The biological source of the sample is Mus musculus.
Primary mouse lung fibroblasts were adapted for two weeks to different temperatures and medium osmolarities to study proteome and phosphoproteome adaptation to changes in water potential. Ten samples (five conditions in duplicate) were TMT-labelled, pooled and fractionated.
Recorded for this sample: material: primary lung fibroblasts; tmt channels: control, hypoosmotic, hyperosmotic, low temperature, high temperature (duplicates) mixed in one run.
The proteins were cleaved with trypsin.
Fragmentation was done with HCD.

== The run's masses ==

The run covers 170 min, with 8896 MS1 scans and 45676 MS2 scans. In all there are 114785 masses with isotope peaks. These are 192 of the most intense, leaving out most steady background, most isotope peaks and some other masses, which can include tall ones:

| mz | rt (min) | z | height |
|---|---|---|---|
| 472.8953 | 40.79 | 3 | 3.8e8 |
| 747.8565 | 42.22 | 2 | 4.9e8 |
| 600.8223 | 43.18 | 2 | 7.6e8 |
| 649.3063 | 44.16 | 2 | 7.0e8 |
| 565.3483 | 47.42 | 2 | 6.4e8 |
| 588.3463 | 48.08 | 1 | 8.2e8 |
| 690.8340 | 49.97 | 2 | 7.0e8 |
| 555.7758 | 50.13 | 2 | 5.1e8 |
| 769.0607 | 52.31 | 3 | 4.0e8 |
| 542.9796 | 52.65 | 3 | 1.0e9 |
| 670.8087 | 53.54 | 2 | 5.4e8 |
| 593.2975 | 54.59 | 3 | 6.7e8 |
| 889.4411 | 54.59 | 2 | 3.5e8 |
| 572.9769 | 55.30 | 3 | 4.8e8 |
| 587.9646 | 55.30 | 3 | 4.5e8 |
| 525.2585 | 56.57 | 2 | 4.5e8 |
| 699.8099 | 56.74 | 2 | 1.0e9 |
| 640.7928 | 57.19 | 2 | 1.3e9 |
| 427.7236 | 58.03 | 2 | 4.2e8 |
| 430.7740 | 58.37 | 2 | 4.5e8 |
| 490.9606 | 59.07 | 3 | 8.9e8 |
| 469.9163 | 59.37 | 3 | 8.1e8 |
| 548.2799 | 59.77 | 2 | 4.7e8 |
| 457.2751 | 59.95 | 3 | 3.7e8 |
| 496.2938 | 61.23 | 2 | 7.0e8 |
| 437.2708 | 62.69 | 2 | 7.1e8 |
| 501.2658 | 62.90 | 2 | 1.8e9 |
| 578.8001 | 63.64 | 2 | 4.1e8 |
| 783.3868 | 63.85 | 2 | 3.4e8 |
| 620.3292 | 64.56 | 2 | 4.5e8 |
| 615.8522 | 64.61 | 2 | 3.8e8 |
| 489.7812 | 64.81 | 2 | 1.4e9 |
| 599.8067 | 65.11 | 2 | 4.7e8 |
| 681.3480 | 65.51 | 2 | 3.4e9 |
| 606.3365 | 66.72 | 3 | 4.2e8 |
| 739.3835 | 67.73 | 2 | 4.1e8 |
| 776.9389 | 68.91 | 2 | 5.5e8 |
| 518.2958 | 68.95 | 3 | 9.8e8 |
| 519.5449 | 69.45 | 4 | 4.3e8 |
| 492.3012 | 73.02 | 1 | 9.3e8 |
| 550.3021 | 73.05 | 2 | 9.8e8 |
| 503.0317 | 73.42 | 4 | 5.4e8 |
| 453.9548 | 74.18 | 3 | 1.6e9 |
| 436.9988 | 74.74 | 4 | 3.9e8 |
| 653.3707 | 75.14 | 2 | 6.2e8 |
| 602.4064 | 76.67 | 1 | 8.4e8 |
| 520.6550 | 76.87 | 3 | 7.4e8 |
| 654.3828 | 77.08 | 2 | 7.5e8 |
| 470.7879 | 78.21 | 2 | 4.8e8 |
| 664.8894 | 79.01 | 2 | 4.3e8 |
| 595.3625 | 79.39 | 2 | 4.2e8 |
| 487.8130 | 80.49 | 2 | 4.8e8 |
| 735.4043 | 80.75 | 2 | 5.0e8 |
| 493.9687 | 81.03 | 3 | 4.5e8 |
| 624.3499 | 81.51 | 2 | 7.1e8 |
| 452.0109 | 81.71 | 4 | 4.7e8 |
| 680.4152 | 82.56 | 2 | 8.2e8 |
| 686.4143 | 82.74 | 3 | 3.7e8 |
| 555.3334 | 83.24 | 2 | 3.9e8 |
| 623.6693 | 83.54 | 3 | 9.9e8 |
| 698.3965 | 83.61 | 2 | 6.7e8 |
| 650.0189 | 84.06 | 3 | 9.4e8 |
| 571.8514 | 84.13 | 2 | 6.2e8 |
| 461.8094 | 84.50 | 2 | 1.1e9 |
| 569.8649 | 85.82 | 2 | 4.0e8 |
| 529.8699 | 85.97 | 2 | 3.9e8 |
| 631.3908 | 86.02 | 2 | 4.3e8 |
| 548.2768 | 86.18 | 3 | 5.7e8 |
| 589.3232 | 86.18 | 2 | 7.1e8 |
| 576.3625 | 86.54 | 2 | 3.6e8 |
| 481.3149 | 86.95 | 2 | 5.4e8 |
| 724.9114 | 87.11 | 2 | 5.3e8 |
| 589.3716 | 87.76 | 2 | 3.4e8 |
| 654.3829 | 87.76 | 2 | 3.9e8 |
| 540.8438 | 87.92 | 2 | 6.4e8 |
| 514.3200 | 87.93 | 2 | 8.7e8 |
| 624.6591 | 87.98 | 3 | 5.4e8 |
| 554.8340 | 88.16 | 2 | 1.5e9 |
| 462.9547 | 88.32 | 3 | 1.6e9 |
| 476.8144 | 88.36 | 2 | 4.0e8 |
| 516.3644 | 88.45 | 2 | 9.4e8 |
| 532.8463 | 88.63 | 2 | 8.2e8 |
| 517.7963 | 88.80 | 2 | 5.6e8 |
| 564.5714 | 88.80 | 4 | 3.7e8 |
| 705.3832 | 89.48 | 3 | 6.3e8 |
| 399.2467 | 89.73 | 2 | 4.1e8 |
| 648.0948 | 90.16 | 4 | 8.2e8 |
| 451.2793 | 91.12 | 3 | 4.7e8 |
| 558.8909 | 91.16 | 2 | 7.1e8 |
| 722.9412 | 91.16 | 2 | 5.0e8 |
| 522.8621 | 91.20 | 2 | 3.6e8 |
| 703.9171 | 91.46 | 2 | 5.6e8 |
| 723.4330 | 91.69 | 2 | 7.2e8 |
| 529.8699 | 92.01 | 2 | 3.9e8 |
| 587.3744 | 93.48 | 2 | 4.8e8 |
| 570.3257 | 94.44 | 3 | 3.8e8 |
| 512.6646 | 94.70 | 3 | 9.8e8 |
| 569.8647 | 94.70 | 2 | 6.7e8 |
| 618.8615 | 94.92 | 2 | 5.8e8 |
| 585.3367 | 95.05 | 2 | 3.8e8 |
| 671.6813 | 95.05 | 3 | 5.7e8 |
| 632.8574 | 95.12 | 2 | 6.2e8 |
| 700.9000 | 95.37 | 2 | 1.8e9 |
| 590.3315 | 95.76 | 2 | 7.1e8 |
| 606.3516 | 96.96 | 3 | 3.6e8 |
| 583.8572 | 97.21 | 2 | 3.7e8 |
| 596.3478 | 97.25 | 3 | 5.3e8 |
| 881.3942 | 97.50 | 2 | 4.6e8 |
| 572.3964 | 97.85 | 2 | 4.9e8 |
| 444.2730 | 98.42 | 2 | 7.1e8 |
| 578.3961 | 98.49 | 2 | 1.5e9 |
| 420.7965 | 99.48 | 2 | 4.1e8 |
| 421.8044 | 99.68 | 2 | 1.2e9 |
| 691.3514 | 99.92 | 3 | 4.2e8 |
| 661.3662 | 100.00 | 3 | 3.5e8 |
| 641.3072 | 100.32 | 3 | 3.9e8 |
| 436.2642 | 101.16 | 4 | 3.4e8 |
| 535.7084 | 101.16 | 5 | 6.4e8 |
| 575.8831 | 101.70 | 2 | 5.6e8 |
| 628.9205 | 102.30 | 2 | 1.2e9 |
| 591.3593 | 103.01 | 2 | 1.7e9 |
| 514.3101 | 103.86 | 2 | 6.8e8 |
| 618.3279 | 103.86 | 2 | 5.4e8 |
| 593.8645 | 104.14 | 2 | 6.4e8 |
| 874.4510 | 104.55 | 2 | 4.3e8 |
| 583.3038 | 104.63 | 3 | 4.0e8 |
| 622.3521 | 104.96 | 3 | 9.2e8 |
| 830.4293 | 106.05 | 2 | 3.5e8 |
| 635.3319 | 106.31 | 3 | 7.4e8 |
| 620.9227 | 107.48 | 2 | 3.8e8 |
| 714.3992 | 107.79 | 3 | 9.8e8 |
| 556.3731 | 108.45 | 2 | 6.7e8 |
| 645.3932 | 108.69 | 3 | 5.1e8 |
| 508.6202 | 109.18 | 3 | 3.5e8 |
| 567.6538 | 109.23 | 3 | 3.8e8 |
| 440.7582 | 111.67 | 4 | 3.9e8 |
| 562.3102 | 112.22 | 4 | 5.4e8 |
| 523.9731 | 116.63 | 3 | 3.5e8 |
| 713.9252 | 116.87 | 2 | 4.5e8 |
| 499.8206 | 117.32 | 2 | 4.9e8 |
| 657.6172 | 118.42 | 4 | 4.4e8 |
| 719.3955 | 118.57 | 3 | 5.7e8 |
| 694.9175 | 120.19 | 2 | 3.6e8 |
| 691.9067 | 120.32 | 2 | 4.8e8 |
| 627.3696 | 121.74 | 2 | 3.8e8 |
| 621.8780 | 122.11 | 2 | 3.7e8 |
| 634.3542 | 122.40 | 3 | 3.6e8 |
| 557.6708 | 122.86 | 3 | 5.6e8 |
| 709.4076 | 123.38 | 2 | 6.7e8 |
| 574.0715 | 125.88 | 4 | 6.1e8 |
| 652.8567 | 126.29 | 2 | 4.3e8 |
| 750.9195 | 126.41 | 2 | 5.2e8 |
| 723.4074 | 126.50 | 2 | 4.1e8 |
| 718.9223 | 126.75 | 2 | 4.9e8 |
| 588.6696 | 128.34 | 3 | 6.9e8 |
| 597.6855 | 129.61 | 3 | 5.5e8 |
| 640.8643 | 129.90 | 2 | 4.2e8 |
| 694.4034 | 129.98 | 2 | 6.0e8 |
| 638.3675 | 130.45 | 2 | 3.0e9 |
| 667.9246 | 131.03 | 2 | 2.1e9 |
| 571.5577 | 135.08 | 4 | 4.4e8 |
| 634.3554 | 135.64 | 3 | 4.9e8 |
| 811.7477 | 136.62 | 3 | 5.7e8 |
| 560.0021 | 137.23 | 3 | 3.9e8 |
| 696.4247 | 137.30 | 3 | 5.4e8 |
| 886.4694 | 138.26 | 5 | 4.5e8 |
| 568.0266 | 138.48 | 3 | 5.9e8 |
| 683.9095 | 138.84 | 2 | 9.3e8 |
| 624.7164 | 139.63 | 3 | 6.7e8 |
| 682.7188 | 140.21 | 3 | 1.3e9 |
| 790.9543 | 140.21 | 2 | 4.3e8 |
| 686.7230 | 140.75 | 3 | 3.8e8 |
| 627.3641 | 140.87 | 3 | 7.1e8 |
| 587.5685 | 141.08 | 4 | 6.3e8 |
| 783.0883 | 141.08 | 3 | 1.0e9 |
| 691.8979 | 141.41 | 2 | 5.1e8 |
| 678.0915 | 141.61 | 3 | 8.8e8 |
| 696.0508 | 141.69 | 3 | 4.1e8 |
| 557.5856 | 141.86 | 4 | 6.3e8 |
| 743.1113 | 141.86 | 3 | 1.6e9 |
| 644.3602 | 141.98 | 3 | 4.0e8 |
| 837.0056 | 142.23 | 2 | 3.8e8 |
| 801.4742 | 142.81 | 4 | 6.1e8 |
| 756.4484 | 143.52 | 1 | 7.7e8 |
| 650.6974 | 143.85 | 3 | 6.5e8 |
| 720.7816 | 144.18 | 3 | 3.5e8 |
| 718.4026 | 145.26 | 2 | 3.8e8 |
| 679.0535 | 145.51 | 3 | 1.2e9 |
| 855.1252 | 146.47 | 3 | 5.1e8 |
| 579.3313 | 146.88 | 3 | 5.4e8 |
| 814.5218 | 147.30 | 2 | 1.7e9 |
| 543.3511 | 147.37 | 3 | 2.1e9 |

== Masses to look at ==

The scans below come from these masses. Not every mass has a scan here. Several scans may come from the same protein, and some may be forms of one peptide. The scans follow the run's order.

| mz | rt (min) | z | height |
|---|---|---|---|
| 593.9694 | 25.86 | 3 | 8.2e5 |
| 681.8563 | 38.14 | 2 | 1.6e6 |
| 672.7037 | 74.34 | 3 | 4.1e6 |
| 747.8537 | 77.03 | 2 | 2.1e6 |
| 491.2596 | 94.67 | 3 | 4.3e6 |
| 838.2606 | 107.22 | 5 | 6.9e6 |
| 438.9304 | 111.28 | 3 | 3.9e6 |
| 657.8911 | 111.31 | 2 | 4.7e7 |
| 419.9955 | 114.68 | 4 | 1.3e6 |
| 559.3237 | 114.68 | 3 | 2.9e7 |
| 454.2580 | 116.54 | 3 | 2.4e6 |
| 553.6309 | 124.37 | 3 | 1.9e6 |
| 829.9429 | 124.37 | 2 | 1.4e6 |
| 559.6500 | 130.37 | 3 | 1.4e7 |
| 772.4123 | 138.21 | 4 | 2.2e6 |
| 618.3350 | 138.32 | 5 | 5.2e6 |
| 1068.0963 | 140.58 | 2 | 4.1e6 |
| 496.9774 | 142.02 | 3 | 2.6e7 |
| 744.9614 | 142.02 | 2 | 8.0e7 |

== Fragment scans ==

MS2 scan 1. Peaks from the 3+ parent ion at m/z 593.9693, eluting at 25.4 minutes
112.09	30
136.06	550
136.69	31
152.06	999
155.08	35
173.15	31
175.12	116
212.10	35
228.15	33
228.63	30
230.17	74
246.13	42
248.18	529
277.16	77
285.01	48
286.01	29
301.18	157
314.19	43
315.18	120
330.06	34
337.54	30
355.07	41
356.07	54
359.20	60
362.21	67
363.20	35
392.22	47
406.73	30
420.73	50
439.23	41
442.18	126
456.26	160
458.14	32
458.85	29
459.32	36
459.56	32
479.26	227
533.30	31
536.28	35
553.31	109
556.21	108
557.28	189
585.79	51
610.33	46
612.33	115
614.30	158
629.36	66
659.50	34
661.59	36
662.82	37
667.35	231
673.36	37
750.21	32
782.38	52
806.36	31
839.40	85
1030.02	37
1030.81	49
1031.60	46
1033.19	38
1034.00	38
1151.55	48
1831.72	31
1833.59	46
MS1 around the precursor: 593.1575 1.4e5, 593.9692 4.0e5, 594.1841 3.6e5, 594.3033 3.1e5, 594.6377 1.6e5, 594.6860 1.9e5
Hits:
- [+229.1629]-RGGEPGGTGDGGPPPSR (confidence 99%)
Fragment annotation:
* 175.12 = y1
* 359.20 = y3
* 456.26 = y4
* 228.63 = y4^2+
* 553.31 = y5
* 277.16 = y5^2+
* 610.33 = y6
* 667.35 = y7
* 782.38 = y8
* 839.40 = y9
* 1151.55 = y13
* 629.36 = b4
* 315.18 = b4^2+
* 392.22 = b6^2+
* 420.73 = b7^2+
* 557.28 = b10^2+
* 585.79 = b11^2+
* 614.30 = b12^2+
* 662.82 = b13^2+
* 439.23 = y4-NH3
* 536.28 = y5-NH3
* 612.33 = b4-NH3
* 212.10 = internal PGG
* 112.09 = imm(R-NH3)
* 230.17 = tag ion

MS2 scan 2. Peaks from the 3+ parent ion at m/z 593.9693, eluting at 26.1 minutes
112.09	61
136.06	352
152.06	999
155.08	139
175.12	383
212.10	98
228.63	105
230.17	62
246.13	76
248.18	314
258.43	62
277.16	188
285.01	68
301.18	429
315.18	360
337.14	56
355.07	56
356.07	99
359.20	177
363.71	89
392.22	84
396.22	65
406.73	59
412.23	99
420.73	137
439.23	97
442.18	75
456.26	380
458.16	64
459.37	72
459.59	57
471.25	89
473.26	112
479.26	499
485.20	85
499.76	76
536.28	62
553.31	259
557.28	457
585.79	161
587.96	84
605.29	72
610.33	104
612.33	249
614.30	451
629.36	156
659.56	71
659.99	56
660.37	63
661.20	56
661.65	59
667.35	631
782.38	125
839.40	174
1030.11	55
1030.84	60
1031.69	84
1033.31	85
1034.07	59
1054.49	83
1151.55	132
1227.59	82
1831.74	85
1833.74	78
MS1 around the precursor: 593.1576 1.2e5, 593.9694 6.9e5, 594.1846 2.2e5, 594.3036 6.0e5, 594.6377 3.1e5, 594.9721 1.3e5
The same precursor as scan 1. The peaks in common include that scan's y4^2+, y5, y5^2+, y6, y7, y8, y9 and y13.
Hits:
- [+229.1629]-RGGEPGGTGDGGPPPSR (confidence 99%)
Fragment annotation:
* 175.12 = y1
* 359.20 = y3
* 456.26 = y4
* 228.63 = y4^2+
* 553.31 = y5
* 277.16 = y5^2+
* 610.33 = y6
* 667.35 = y7
* 782.38 = y8
* 839.40 = y9
* 1054.49 = y12
* 1151.55 = y13
* 629.36 = b4
* 315.18 = b4^2+
* 363.71 = b5^2+
* 392.22 = b6^2+
* 420.73 = b7^2+
* 471.25 = b8^2+
* 499.76 = b9^2+
* 557.28 = b10^2+
* 585.79 = b11^2+
* 1227.59 = b12
* 614.30 = b12^2+
* 439.23 = y4-NH3
* 536.28 = y5-NH3
* 612.33 = b4-NH3
* 605.29 = b12-H2O^2+
* 587.96 = parent-H2O^3+
* 155.08 = internal PG
* 212.10 = internal PGG
* 485.20 = internal PGGTGD
* 112.09 = imm(R-NH3)
* 230.17 = tag ion

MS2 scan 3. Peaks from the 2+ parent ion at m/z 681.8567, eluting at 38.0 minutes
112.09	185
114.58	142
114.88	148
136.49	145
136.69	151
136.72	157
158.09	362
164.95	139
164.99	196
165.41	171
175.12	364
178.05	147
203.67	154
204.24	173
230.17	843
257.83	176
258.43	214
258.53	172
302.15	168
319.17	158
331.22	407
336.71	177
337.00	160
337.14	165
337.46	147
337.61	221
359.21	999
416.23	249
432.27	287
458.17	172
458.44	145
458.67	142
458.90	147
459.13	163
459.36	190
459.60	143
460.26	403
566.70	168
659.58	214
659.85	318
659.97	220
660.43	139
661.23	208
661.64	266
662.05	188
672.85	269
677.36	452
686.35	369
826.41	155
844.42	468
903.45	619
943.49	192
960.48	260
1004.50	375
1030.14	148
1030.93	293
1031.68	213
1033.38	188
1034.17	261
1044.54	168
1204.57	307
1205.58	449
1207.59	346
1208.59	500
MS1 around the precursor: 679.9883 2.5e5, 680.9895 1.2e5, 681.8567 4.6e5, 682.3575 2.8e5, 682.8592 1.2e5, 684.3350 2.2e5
Hits:
- [+229.1629]-ETPEGTVTSGR (confidence 99%)
Fragment annotation:
* 175.12 = y1
* 319.17 = y3
* 677.36 = y7
* 903.45 = y9
* 1004.50 = y10
* 359.21 = b1
* 460.26 = b2
* 686.35 = b4
* 844.42 = b6
* 943.49 = b7
* 1044.54 = b8
* 158.09 = y1-NH3
* 302.15 = y3-NH3
* 826.41 = b6-H2O
* 331.22 = a1
* 432.27 = a2
* 672.85 = parent-H2O^2+
* 112.09 = imm(R-NH3)
* 230.17 = tag ion

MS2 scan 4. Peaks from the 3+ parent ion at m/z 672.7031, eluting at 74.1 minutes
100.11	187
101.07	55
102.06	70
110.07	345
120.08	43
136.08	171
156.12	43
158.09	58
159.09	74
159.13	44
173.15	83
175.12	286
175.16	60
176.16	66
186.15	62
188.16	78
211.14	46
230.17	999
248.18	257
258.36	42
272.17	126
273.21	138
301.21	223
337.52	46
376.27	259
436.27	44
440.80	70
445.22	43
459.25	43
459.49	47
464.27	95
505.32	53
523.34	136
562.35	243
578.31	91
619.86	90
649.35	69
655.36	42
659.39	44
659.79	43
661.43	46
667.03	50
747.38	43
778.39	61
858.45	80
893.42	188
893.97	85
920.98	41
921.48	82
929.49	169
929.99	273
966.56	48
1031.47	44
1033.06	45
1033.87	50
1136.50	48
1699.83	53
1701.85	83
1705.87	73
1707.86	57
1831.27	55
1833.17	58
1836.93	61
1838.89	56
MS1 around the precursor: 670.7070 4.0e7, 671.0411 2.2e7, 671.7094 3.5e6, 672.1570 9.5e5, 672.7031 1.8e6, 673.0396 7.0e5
Hits:
- [+229.1629]-AYNAEDNEK[+229.1629]FK[+229.1629] (confidence 99%)
Fragment annotation:
* 376.27 = y1
* 523.34 = y2
* 440.80 = y3^2+
* 505.32 = y4^2+
* 562.35 = y5^2+
* 619.86 = y6^2+
* 858.45 = y10^2+
* 301.21 = b1
* 464.27 = b2
* 578.31 = b3
* 649.35 = b4
* 778.39 = b5
* 893.42 = b6
* 1136.50 = b8
* 747.38 = b9^2+
* 273.21 = a1
* 436.27 = a2
* 667.03 = parent-NH3^3+
* 102.06 = imm(E)
* 120.08 = imm(F)
* 136.08 = imm(Y)
* 230.17 = tag ion

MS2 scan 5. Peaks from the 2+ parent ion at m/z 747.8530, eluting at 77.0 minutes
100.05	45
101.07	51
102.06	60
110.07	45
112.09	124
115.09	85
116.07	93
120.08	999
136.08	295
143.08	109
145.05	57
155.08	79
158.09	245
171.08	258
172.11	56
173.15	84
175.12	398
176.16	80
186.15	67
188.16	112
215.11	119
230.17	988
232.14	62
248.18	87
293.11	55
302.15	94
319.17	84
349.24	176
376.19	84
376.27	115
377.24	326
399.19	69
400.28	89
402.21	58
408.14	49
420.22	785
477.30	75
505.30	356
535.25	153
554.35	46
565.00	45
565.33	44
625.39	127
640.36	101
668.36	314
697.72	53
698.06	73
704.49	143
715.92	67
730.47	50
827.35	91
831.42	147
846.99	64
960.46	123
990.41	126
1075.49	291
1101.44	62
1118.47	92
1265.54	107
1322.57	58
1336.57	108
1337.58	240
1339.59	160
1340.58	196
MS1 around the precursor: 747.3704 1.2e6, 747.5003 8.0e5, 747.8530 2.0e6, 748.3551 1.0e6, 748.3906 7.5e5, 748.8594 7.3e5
Hits:
- [+229.1629]-FQYYEDTSGR (confidence 99%)
Fragment annotation:
* 175.12 = y1
* 232.14 = y2
* 319.17 = y3
* 420.22 = y4
* 535.25 = y5
* 827.35 = y7
* 990.41 = y8
* 1118.47 = y9
* 377.24 = b1
* 505.30 = b2
* 668.36 = b3
* 831.42 = b4
* 960.46 = b5
* 1075.49 = b6
* 158.09 = y1-NH3
* 215.11 = y2-NH3
* 302.15 = y3-NH3
* 402.21 = y4-H2O
* 1101.44 = y9-NH3
* 349.24 = a1
* 477.30 = a2
* 640.36 = a3
* 293.11 = internal YE
* 408.14 = internal YED
* 101.07 = imm(Q)
* 102.06 = imm(E)
* 112.09 = imm(R-NH3)
* 120.08 = imm(F)
* 136.08 = imm(Y)
* 230.17 = tag ion

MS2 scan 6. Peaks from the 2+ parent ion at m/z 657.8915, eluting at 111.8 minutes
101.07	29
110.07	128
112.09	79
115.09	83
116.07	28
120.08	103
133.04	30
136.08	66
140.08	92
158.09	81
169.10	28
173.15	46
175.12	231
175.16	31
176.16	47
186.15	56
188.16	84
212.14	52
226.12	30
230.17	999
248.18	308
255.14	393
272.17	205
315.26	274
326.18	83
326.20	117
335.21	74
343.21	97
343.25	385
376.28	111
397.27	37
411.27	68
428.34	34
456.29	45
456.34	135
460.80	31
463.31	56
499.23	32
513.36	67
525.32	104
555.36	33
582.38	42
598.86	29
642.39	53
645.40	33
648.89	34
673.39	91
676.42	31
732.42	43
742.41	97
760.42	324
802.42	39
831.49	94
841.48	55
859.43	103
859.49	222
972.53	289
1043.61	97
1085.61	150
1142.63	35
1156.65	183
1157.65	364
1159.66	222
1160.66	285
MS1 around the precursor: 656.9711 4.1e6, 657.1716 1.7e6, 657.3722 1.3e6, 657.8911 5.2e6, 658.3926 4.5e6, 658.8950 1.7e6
Hits:
- [+229.1629]-LLGC[+57.0215]SVLAPR (confidence 99%)
Fragment annotation:
* 175.12 = y1
* 272.17 = y2
* 343.21 = y3
* 456.29 = y4
* 555.36 = y5
* 642.39 = y6
* 802.42 = y7
* 972.53 = y9
* 343.25 = b1
* 456.34 = b2
* 513.36 = b3
* 673.39 = b4
* 760.42 = b5
* 859.49 = b6
* 1043.61 = b8
* 158.09 = y1-NH3
* 255.14 = y2-NH3
* 326.18 = y3-NH3
* 742.41 = b5-H2O
* 841.48 = b6-H2O
* 315.26 = a1
* 428.34 = a2
* 645.40 = a4
* 732.42 = a5
* 831.49 = a6
* 648.89 = parent-H2O^2+
* 169.10 = internal AP
* 112.09 = imm(R-NH3)
* 133.04 = imm(C(cam))
* 230.17 = tag ion

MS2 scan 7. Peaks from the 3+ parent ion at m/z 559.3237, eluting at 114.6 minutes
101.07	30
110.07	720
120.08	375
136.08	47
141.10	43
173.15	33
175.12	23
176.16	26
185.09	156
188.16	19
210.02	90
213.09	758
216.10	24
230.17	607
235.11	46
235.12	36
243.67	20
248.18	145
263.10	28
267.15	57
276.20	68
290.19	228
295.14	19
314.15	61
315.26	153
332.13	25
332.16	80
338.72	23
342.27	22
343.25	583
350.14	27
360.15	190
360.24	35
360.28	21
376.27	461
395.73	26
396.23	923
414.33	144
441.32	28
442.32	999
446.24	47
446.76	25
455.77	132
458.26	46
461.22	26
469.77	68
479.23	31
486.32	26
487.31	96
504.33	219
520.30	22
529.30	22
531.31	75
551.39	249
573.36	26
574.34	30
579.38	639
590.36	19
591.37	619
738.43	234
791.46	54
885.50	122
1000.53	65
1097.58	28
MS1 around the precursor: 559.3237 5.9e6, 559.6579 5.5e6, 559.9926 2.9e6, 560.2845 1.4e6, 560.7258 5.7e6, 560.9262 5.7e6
Hits:
- [+229.1629]-LVHPDFFSQK[+229.1629] (confidence 99%)
Fragment annotation:
* 376.27 = y1
* 504.33 = y2
* 591.37 = y3
* 738.43 = y4
* 885.50 = y5
* 1000.53 = y6
* 1097.58 = y7
* 343.25 = b1
* 442.32 = b2
* 579.38 = b3
* 290.19 = b3^2+
* 338.72 = b4^2+
* 791.46 = b5
* 396.23 = b5^2+
* 469.77 = b6^2+
* 486.32 = y2-H2O
* 487.31 = y2-NH3
* 573.36 = y3-H2O
* 574.34 = y3-NH3
* 315.26 = a1
* 414.33 = a2
* 551.39 = a3
* 185.09 = internal PD-CO
* 213.09 = internal PD
* 216.10 = internal SQ
* 235.11 = internal FS
* 235.12 = internal HP
* 263.10 = internal DF
* 267.15 = internal FF-CO
* 295.14 = internal FF
* 350.14 = internal HPD
* 360.15 = internal PDF
* 101.07 = imm(Q)
* 110.07 = imm(H)
* 120.08 = imm(F)
* 230.17 = tag ion

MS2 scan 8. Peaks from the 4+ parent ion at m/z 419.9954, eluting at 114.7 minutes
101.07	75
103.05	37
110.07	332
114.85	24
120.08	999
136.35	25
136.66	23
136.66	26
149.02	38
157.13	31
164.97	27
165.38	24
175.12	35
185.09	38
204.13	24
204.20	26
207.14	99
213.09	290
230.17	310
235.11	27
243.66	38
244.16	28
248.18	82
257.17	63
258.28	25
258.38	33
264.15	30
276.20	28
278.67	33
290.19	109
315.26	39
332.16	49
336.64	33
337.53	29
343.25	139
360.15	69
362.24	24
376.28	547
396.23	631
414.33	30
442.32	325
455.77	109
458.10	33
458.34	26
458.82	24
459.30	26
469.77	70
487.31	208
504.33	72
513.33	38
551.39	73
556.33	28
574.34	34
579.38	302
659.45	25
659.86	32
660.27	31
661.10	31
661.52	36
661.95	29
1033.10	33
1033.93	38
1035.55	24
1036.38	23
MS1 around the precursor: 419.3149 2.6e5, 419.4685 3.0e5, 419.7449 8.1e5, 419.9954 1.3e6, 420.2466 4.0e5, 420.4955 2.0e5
Hits:
- [+229.1629]-LVHPDFFSQK[+229.1629] as its M+1 isotope (confidence 99%)
Fragment annotation:
* 376.28 = y1
* 504.33 = y2
* 343.25 = b1
* 442.32 = b2
* 579.38 = b3
* 290.19 = b3^2+
* 396.23 = b5^2+
* 469.77 = b6^2+
* 487.31 = y2-NH3
* 244.16 = y2-NH3^2+
* 574.34 = y3-NH3
* 315.26 = a1
* 414.33 = a2
* 551.39 = a3
* 185.09 = internal PD-CO
* 213.09 = internal PD
* 235.11 = internal FS
* 360.15 = internal PDF
* 101.07 = imm(Q)
* 110.07 = imm(H)
* 120.08 = imm(F)
* 230.17 = tag ion

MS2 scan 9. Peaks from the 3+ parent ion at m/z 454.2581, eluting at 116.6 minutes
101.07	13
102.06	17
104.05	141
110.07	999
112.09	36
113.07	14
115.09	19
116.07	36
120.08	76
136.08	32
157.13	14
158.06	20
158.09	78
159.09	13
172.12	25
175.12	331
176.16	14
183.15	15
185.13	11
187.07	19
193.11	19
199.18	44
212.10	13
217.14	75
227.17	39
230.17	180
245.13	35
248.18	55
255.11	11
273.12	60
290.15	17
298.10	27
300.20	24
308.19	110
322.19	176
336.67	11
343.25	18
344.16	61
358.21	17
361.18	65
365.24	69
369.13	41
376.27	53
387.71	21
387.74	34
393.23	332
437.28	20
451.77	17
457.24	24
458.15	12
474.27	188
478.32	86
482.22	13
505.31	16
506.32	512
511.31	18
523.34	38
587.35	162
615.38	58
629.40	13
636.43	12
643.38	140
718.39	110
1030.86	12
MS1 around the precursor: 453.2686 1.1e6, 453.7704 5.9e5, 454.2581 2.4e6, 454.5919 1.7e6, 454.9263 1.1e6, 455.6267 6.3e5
Hits:
- [+229.1629]-YLHMLLADR (confidence 99%)
Fragment annotation:
* 175.12 = y1
* 290.15 = y2
* 361.18 = y3
* 474.27 = y4
* 587.35 = y5
* 718.39 = y6
* 393.23 = b1
* 506.32 = b2
* 643.38 = b3
* 322.19 = b3^2+
* 387.71 = b4^2+
* 158.09 = y1-NH3
* 273.12 = y2-NH3
* 344.16 = y3-NH3
* 457.24 = y4-NH3
* 365.24 = a1
* 478.32 = a2
* 615.38 = a3
* 157.13 = internal LA-CO
* 185.13 = internal LA
* 187.07 = internal AD
* 199.18 = internal LL-CO
* 217.14 = internal ML-CO
* 227.17 = internal LL
* 245.13 = internal ML
* 358.21 = internal MLL
* 104.05 = imm(M)
* 110.07 = imm(H)
* 112.09 = imm(R-NH3)
* 136.08 = imm(Y)
* 230.17 = tag ion

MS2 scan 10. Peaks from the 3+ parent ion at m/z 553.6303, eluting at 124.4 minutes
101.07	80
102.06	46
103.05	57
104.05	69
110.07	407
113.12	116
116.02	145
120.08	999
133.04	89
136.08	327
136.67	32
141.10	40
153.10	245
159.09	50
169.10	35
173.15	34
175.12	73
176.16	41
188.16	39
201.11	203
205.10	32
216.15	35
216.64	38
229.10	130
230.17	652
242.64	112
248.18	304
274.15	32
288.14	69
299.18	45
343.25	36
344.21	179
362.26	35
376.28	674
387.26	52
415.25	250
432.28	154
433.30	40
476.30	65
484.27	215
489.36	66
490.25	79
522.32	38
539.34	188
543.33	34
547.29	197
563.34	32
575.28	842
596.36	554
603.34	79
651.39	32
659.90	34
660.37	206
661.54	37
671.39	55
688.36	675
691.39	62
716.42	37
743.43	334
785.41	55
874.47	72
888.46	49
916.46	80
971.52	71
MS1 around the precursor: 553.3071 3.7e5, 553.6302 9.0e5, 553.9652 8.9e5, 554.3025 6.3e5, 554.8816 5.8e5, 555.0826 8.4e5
Hits:
- [+229.1629]-NAC[+57.0215]LPMFGYK[+229.1629] (confidence 99%)
Fragment annotation:
* 376.28 = y1
* 539.34 = y2
* 596.36 = y3
* 743.43 = y4
* 874.47 = y5
* 971.52 = y6
* 344.21 = b1
* 415.25 = b2
* 575.28 = b3
* 688.36 = b4
* 785.41 = b5
* 916.46 = b6
* 522.32 = y2-NH3
* 387.26 = a2
* 547.29 = a3
* 660.37 = a4
* 888.46 = a6
* 201.11 = internal PM-CO
* 205.10 = internal FG
* 229.10 = internal PM
* 104.05 = imm(M)
* 120.08 = imm(F)
* 133.04 = imm(C(cam))
* 136.08 = imm(Y)
* 230.17 = tag ion

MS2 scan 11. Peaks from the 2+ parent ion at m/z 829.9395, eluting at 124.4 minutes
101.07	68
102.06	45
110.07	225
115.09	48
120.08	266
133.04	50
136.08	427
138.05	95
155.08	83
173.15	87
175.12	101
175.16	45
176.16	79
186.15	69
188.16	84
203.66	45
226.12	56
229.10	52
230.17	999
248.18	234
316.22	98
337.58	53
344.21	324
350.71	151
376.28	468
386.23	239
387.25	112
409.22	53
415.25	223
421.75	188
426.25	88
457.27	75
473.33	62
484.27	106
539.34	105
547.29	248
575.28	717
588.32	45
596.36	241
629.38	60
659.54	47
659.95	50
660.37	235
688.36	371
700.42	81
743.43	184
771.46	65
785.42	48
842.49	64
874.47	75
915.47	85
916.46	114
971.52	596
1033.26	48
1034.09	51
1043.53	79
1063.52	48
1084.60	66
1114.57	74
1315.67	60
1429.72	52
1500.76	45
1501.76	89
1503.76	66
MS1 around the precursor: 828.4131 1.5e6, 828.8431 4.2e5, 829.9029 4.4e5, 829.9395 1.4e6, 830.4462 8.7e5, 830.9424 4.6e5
Same neutral mass as scan 10, at another charge and at about the same time. Recurring here: that scan's b5, b6, y1, y2, y3, y4, y5 and y6.
Hits:
- [+229.1629]-NAC[+57.0215]LPMFGYK[+229.1629] (confidence 99%)
Fragment annotation:
* 376.28 = y1
* 539.34 = y2
* 596.36 = y3
* 743.43 = y4
* 874.47 = y5
* 971.52 = y6
* 1084.60 = y7
* 1315.67 = y9
* 344.21 = b1
* 415.25 = b2
* 575.28 = b3
* 688.36 = b4
* 785.42 = b5
* 916.46 = b6
* 1063.52 = b7
* 316.22 = a1
* 387.25 = a2
* 547.29 = a3
* 660.37 = a4
* 229.10 = internal PM
* 120.08 = imm(F)
* 133.04 = imm(C(cam))
* 136.08 = imm(Y)
* 230.17 = tag ion

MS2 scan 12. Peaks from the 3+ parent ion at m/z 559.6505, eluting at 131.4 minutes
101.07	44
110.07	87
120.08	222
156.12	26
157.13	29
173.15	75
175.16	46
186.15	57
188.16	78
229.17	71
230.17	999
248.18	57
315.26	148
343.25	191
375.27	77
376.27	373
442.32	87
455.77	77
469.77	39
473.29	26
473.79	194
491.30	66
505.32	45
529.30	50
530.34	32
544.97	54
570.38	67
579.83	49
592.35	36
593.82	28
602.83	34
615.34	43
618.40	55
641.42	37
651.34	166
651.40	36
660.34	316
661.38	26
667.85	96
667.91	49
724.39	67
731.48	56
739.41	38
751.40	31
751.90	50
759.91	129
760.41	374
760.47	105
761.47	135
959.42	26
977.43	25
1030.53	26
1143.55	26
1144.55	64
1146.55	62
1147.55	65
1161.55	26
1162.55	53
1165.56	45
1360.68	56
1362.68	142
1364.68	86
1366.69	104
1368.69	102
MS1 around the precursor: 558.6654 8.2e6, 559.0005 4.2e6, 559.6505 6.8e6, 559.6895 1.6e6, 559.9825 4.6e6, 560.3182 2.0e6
Compared with scan 7, this peptide measures about 0.98 Da heavier. Recurring here: that scan's b1, b2, b6^2+ and y1. Moved by the same mass: scan 7's y2 to 505.32, y3 to 592.35, y4 to 739.41.
Hits:
- [+229.1629]-LVHPDFFSQ[+0.9840]K[+229.1629] (confidence 99%)
Fragment annotation:
* 376.27 = y1
* 505.32 = y2
* 592.35 = y3
* 739.41 = y4
* 667.85 = y9^2+
* 343.25 = b1
* 442.32 = b2
* 469.77 = b6^2+
* 651.34 = b9^2+
* 315.26 = a1
* 110.07 = imm(H)
* 120.08 = imm(F)
* 230.17 = tag ion

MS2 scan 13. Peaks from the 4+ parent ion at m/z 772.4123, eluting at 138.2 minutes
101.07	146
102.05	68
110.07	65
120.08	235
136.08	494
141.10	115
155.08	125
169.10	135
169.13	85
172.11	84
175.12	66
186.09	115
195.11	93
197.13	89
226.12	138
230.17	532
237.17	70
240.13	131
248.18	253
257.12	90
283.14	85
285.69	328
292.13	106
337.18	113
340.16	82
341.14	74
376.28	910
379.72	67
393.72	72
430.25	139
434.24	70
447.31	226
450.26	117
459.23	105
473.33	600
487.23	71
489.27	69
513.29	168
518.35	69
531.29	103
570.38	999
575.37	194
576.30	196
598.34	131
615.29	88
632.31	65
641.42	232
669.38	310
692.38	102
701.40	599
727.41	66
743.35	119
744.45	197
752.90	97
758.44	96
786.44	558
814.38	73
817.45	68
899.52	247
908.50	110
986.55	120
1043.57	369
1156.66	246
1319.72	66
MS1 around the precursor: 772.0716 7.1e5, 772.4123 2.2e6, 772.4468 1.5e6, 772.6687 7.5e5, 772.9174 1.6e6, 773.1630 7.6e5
Hits:
- [+229.1629]-VC[+57.0215]SPIISGLYQGAGAPGAGGFGAQAPPK[+229.1629] (confidence 90%)
Fragment annotation:
* 376.28 = y1
* 473.33 = y2
* 237.17 = y2^2+
* 570.38 = y3
* 285.69 = y3^2+
* 641.42 = y4
* 692.38 = y13^2+
* 489.27 = b2
* 576.30 = b3
* 786.44 = b5
* 899.52 = b6
* 986.55 = b7
* 1043.57 = b8
* 1156.66 = b9
* 1319.72 = b10
* 758.44 = a5
* 141.10 = internal AP-CO
* 155.08 = internal PG
* 169.10 = internal AP
* 186.09 = internal QG
* 195.11 = internal PP
* 226.12 = internal GAP
* 257.12 = internal QGA
* 283.14 = internal GAPG
* 292.13 = internal YQ
* 340.16 = internal PGAGG
* 487.23 = internal PGAGGF
* 101.07 = imm(Q)
* 120.08 = imm(F)
* 136.08 = imm(Y)
* 230.17 = tag ion

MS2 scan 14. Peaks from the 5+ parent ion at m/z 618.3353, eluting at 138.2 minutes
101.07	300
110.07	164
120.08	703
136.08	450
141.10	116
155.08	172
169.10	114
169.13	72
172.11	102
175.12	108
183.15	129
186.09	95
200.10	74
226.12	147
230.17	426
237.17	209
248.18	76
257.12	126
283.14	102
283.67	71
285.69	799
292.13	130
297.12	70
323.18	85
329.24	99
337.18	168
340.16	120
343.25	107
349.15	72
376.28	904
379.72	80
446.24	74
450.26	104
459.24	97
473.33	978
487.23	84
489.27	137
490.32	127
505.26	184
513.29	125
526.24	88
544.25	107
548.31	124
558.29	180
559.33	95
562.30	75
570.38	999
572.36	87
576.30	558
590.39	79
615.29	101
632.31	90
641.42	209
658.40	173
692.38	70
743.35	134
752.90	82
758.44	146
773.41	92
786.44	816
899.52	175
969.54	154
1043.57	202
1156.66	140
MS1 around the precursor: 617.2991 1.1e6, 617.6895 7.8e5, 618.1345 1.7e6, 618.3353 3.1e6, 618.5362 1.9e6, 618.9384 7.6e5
Hits:
- [+229.1629]-VC[+57.0215]SPIISGLYQGAGAPGAGGFGAQAPPK[+229.1629] as its M+1 isotope (confidence 90%)
Fragment annotation:
* 376.28 = y1
* 473.33 = y2
* 237.17 = y2^2+
* 570.38 = y3
* 285.69 = y3^2+
* 641.42 = y4
* 692.38 = y13^2+
* 329.24 = b1
* 489.27 = b2
* 576.30 = b3
* 786.44 = b5
* 899.52 = b6
* 1043.57 = b8
* 1156.66 = b9
* 558.29 = b3-H2O
* 548.31 = a3
* 758.44 = a5
* 141.10 = internal AP-CO
* 155.08 = internal PG
* 169.10 = internal AP
* 172.11 = internal AQ-CO
* 186.09 = internal QG
* 200.10 = internal AQ
* 226.12 = internal GAP
* 257.12 = internal QGA
* 283.14 = internal GAPG
* 292.13 = internal YQ
* 340.16 = internal PGAGG
* 349.15 = internal YQG
* 487.23 = internal PGAGGF
* 101.07 = imm(Q)
* 120.08 = imm(F)
* 136.08 = imm(Y)
* 230.17 = tag ion

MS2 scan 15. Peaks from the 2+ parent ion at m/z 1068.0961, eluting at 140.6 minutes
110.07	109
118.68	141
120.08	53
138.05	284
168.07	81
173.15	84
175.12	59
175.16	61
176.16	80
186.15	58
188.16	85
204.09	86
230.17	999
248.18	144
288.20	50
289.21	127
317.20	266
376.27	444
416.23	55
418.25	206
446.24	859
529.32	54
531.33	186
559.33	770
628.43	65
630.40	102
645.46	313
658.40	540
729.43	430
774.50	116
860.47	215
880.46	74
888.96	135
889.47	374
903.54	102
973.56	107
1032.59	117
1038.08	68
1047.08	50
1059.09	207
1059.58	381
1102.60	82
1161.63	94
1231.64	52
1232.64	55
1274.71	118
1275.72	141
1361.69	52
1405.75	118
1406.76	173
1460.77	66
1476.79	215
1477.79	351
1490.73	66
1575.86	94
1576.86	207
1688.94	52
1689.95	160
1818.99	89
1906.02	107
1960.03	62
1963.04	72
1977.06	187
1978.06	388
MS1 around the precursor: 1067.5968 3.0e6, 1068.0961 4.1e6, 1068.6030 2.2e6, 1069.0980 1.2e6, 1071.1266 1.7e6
Hits:
- [+229.1629]-SELVAMLEEEELRK[+229.1629] as its M+1 isotope (confidence 99%)
Fragment annotation:
* 376.27 = y1
* 645.46 = y3
* 774.50 = y4
* 903.54 = y5
* 1032.59 = y6
* 1161.63 = y7
* 1274.71 = y8
* 1405.75 = y9
* 1476.79 = y10
* 1575.86 = y11
* 1688.94 = y12
* 317.20 = b1
* 446.24 = b2
* 559.33 = b3
* 658.40 = b4
* 729.43 = b5
* 860.47 = b6
* 973.56 = b7
* 1102.60 = b8
* 1231.64 = b9
* 628.43 = y3-NH3
* 289.21 = a1
* 418.25 = a2
* 531.33 = a3
* 630.40 = a4
* 1059.09 = parent-NH3^2+
* 230.17 = tag ion
* 1059.58 = parent-NH3^2+ isotope
* 1232.64 = b9 isotope
* 1275.72 = y8 isotope
* 1406.76 = y9 isotope
* 1477.79 = y10 isotope
* 1576.86 = y11 isotope
* 1689.95 = y12 isotope

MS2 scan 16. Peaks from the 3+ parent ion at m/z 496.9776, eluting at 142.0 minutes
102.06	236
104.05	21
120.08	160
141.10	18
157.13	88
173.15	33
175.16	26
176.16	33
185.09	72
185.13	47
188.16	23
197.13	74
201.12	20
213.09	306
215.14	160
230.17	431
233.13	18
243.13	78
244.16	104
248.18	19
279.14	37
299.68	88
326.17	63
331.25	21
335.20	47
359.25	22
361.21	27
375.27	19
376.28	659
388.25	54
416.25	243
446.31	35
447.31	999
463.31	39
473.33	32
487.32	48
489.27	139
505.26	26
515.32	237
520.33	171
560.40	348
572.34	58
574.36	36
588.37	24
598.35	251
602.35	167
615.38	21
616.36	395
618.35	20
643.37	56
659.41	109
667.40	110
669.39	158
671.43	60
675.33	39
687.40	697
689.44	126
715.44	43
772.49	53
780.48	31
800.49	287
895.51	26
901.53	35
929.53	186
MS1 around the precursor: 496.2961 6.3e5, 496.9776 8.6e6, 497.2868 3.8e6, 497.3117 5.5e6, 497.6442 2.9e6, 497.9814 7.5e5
Hits:
- [+229.1629]-WVTALELAK[+229.1629] (confidence 99%)
Fragment annotation:
* 376.28 = y1
* 447.31 = y2
* 560.40 = y3
* 689.44 = y4
* 416.25 = b1
* 515.32 = b2
* 616.36 = b3
* 687.40 = b4
* 800.49 = b5
* 929.53 = b6
* 359.25 = y1-NH3
* 671.43 = y4-H2O
* 598.35 = b3-H2O
* 669.39 = b4-H2O
* 388.25 = a1
* 487.32 = a2
* 588.37 = a3
* 659.41 = a4
* 772.49 = a5
* 901.53 = a6
* 157.13 = internal AL-CO
* 185.13 = internal AL
* 201.12 = internal VT
* 215.14 = internal LE-CO
* 243.13 = internal LE
* 102.06 = imm(E)
* 230.17 = tag ion

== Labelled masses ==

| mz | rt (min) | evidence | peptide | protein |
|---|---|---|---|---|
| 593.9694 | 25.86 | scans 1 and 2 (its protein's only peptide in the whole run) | [+229.1629]-RGGEPGGTGDGGPPPSR | Dvl2 (rests on one peptide) |
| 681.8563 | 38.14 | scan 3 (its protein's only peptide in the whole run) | [+229.1629]-ETPEGTVTSGR | Myo9a (rests on one peptide) |
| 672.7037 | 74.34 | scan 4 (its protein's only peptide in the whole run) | [+229.1629]-AYNAEDNEK[+229.1629]FK[+229.1629] | Czib (rests on one peptide) |
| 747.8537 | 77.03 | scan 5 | [+229.1629]-FQYYEDTSGR | Itgb3 |
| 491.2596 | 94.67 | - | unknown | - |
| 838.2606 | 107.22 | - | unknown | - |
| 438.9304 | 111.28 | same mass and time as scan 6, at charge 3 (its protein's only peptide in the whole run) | [+229.1629]-LLGC[+57.0215]SVLAPR | Cpz (rests on one peptide) |
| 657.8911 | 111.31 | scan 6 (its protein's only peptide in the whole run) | [+229.1629]-LLGC[+57.0215]SVLAPR | Cpz (rests on one peptide) |
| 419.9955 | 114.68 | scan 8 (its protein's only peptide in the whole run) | [+229.1629]-LVHPDFFSQK[+229.1629] as its M+1 isotope | Hscb (rests on one peptide) |
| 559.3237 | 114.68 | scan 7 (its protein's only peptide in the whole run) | [+229.1629]-LVHPDFFSQK[+229.1629] | Hscb (rests on one peptide) |
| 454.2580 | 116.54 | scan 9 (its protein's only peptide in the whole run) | [+229.1629]-YLHMLLADR | Snx29 (rests on one peptide) |
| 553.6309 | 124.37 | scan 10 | [+229.1629]-NAC[+57.0215]LPMFGYK[+229.1629] | Itgb3 |
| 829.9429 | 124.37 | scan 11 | [+229.1629]-NAC[+57.0215]LPMFGYK[+229.1629] | Itgb3 |
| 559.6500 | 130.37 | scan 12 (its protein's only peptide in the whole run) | [+229.1629]-LVHPDFFSQ[+0.9840]K[+229.1629] | Hscb (rests on one peptide) |
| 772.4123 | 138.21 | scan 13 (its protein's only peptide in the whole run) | [+229.1629]-VC[+57.0215]SPIISGLYQGAGAPGAGGFGAQAPPK[+229.1629] | Hspa1b (rests on one peptide) |
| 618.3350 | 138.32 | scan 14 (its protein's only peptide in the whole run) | [+229.1629]-VC[+57.0215]SPIISGLYQGAGAPGAGGFGAQAPPK[+229.1629] as its M+1 isotope | Hspa1b (rests on one peptide) |
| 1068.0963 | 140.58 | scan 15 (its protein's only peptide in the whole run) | [+229.1629]-SELVAMLEEEELRK[+229.1629] as its M+1 isotope | Arl1 (rests on one peptide) |
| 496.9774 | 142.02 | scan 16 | [+229.1629]-WVTALELAK[+229.1629] | Osbp |
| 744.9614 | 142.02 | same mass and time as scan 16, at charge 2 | [+229.1629]-WVTALELAK[+229.1629] | Osbp |

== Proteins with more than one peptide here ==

- Scans 5, 10 and 11: 2 peptides of Integrin beta-3 (Itgb3, O54890). These scans cover residues 207-216 and 692-701 of its 787 residues.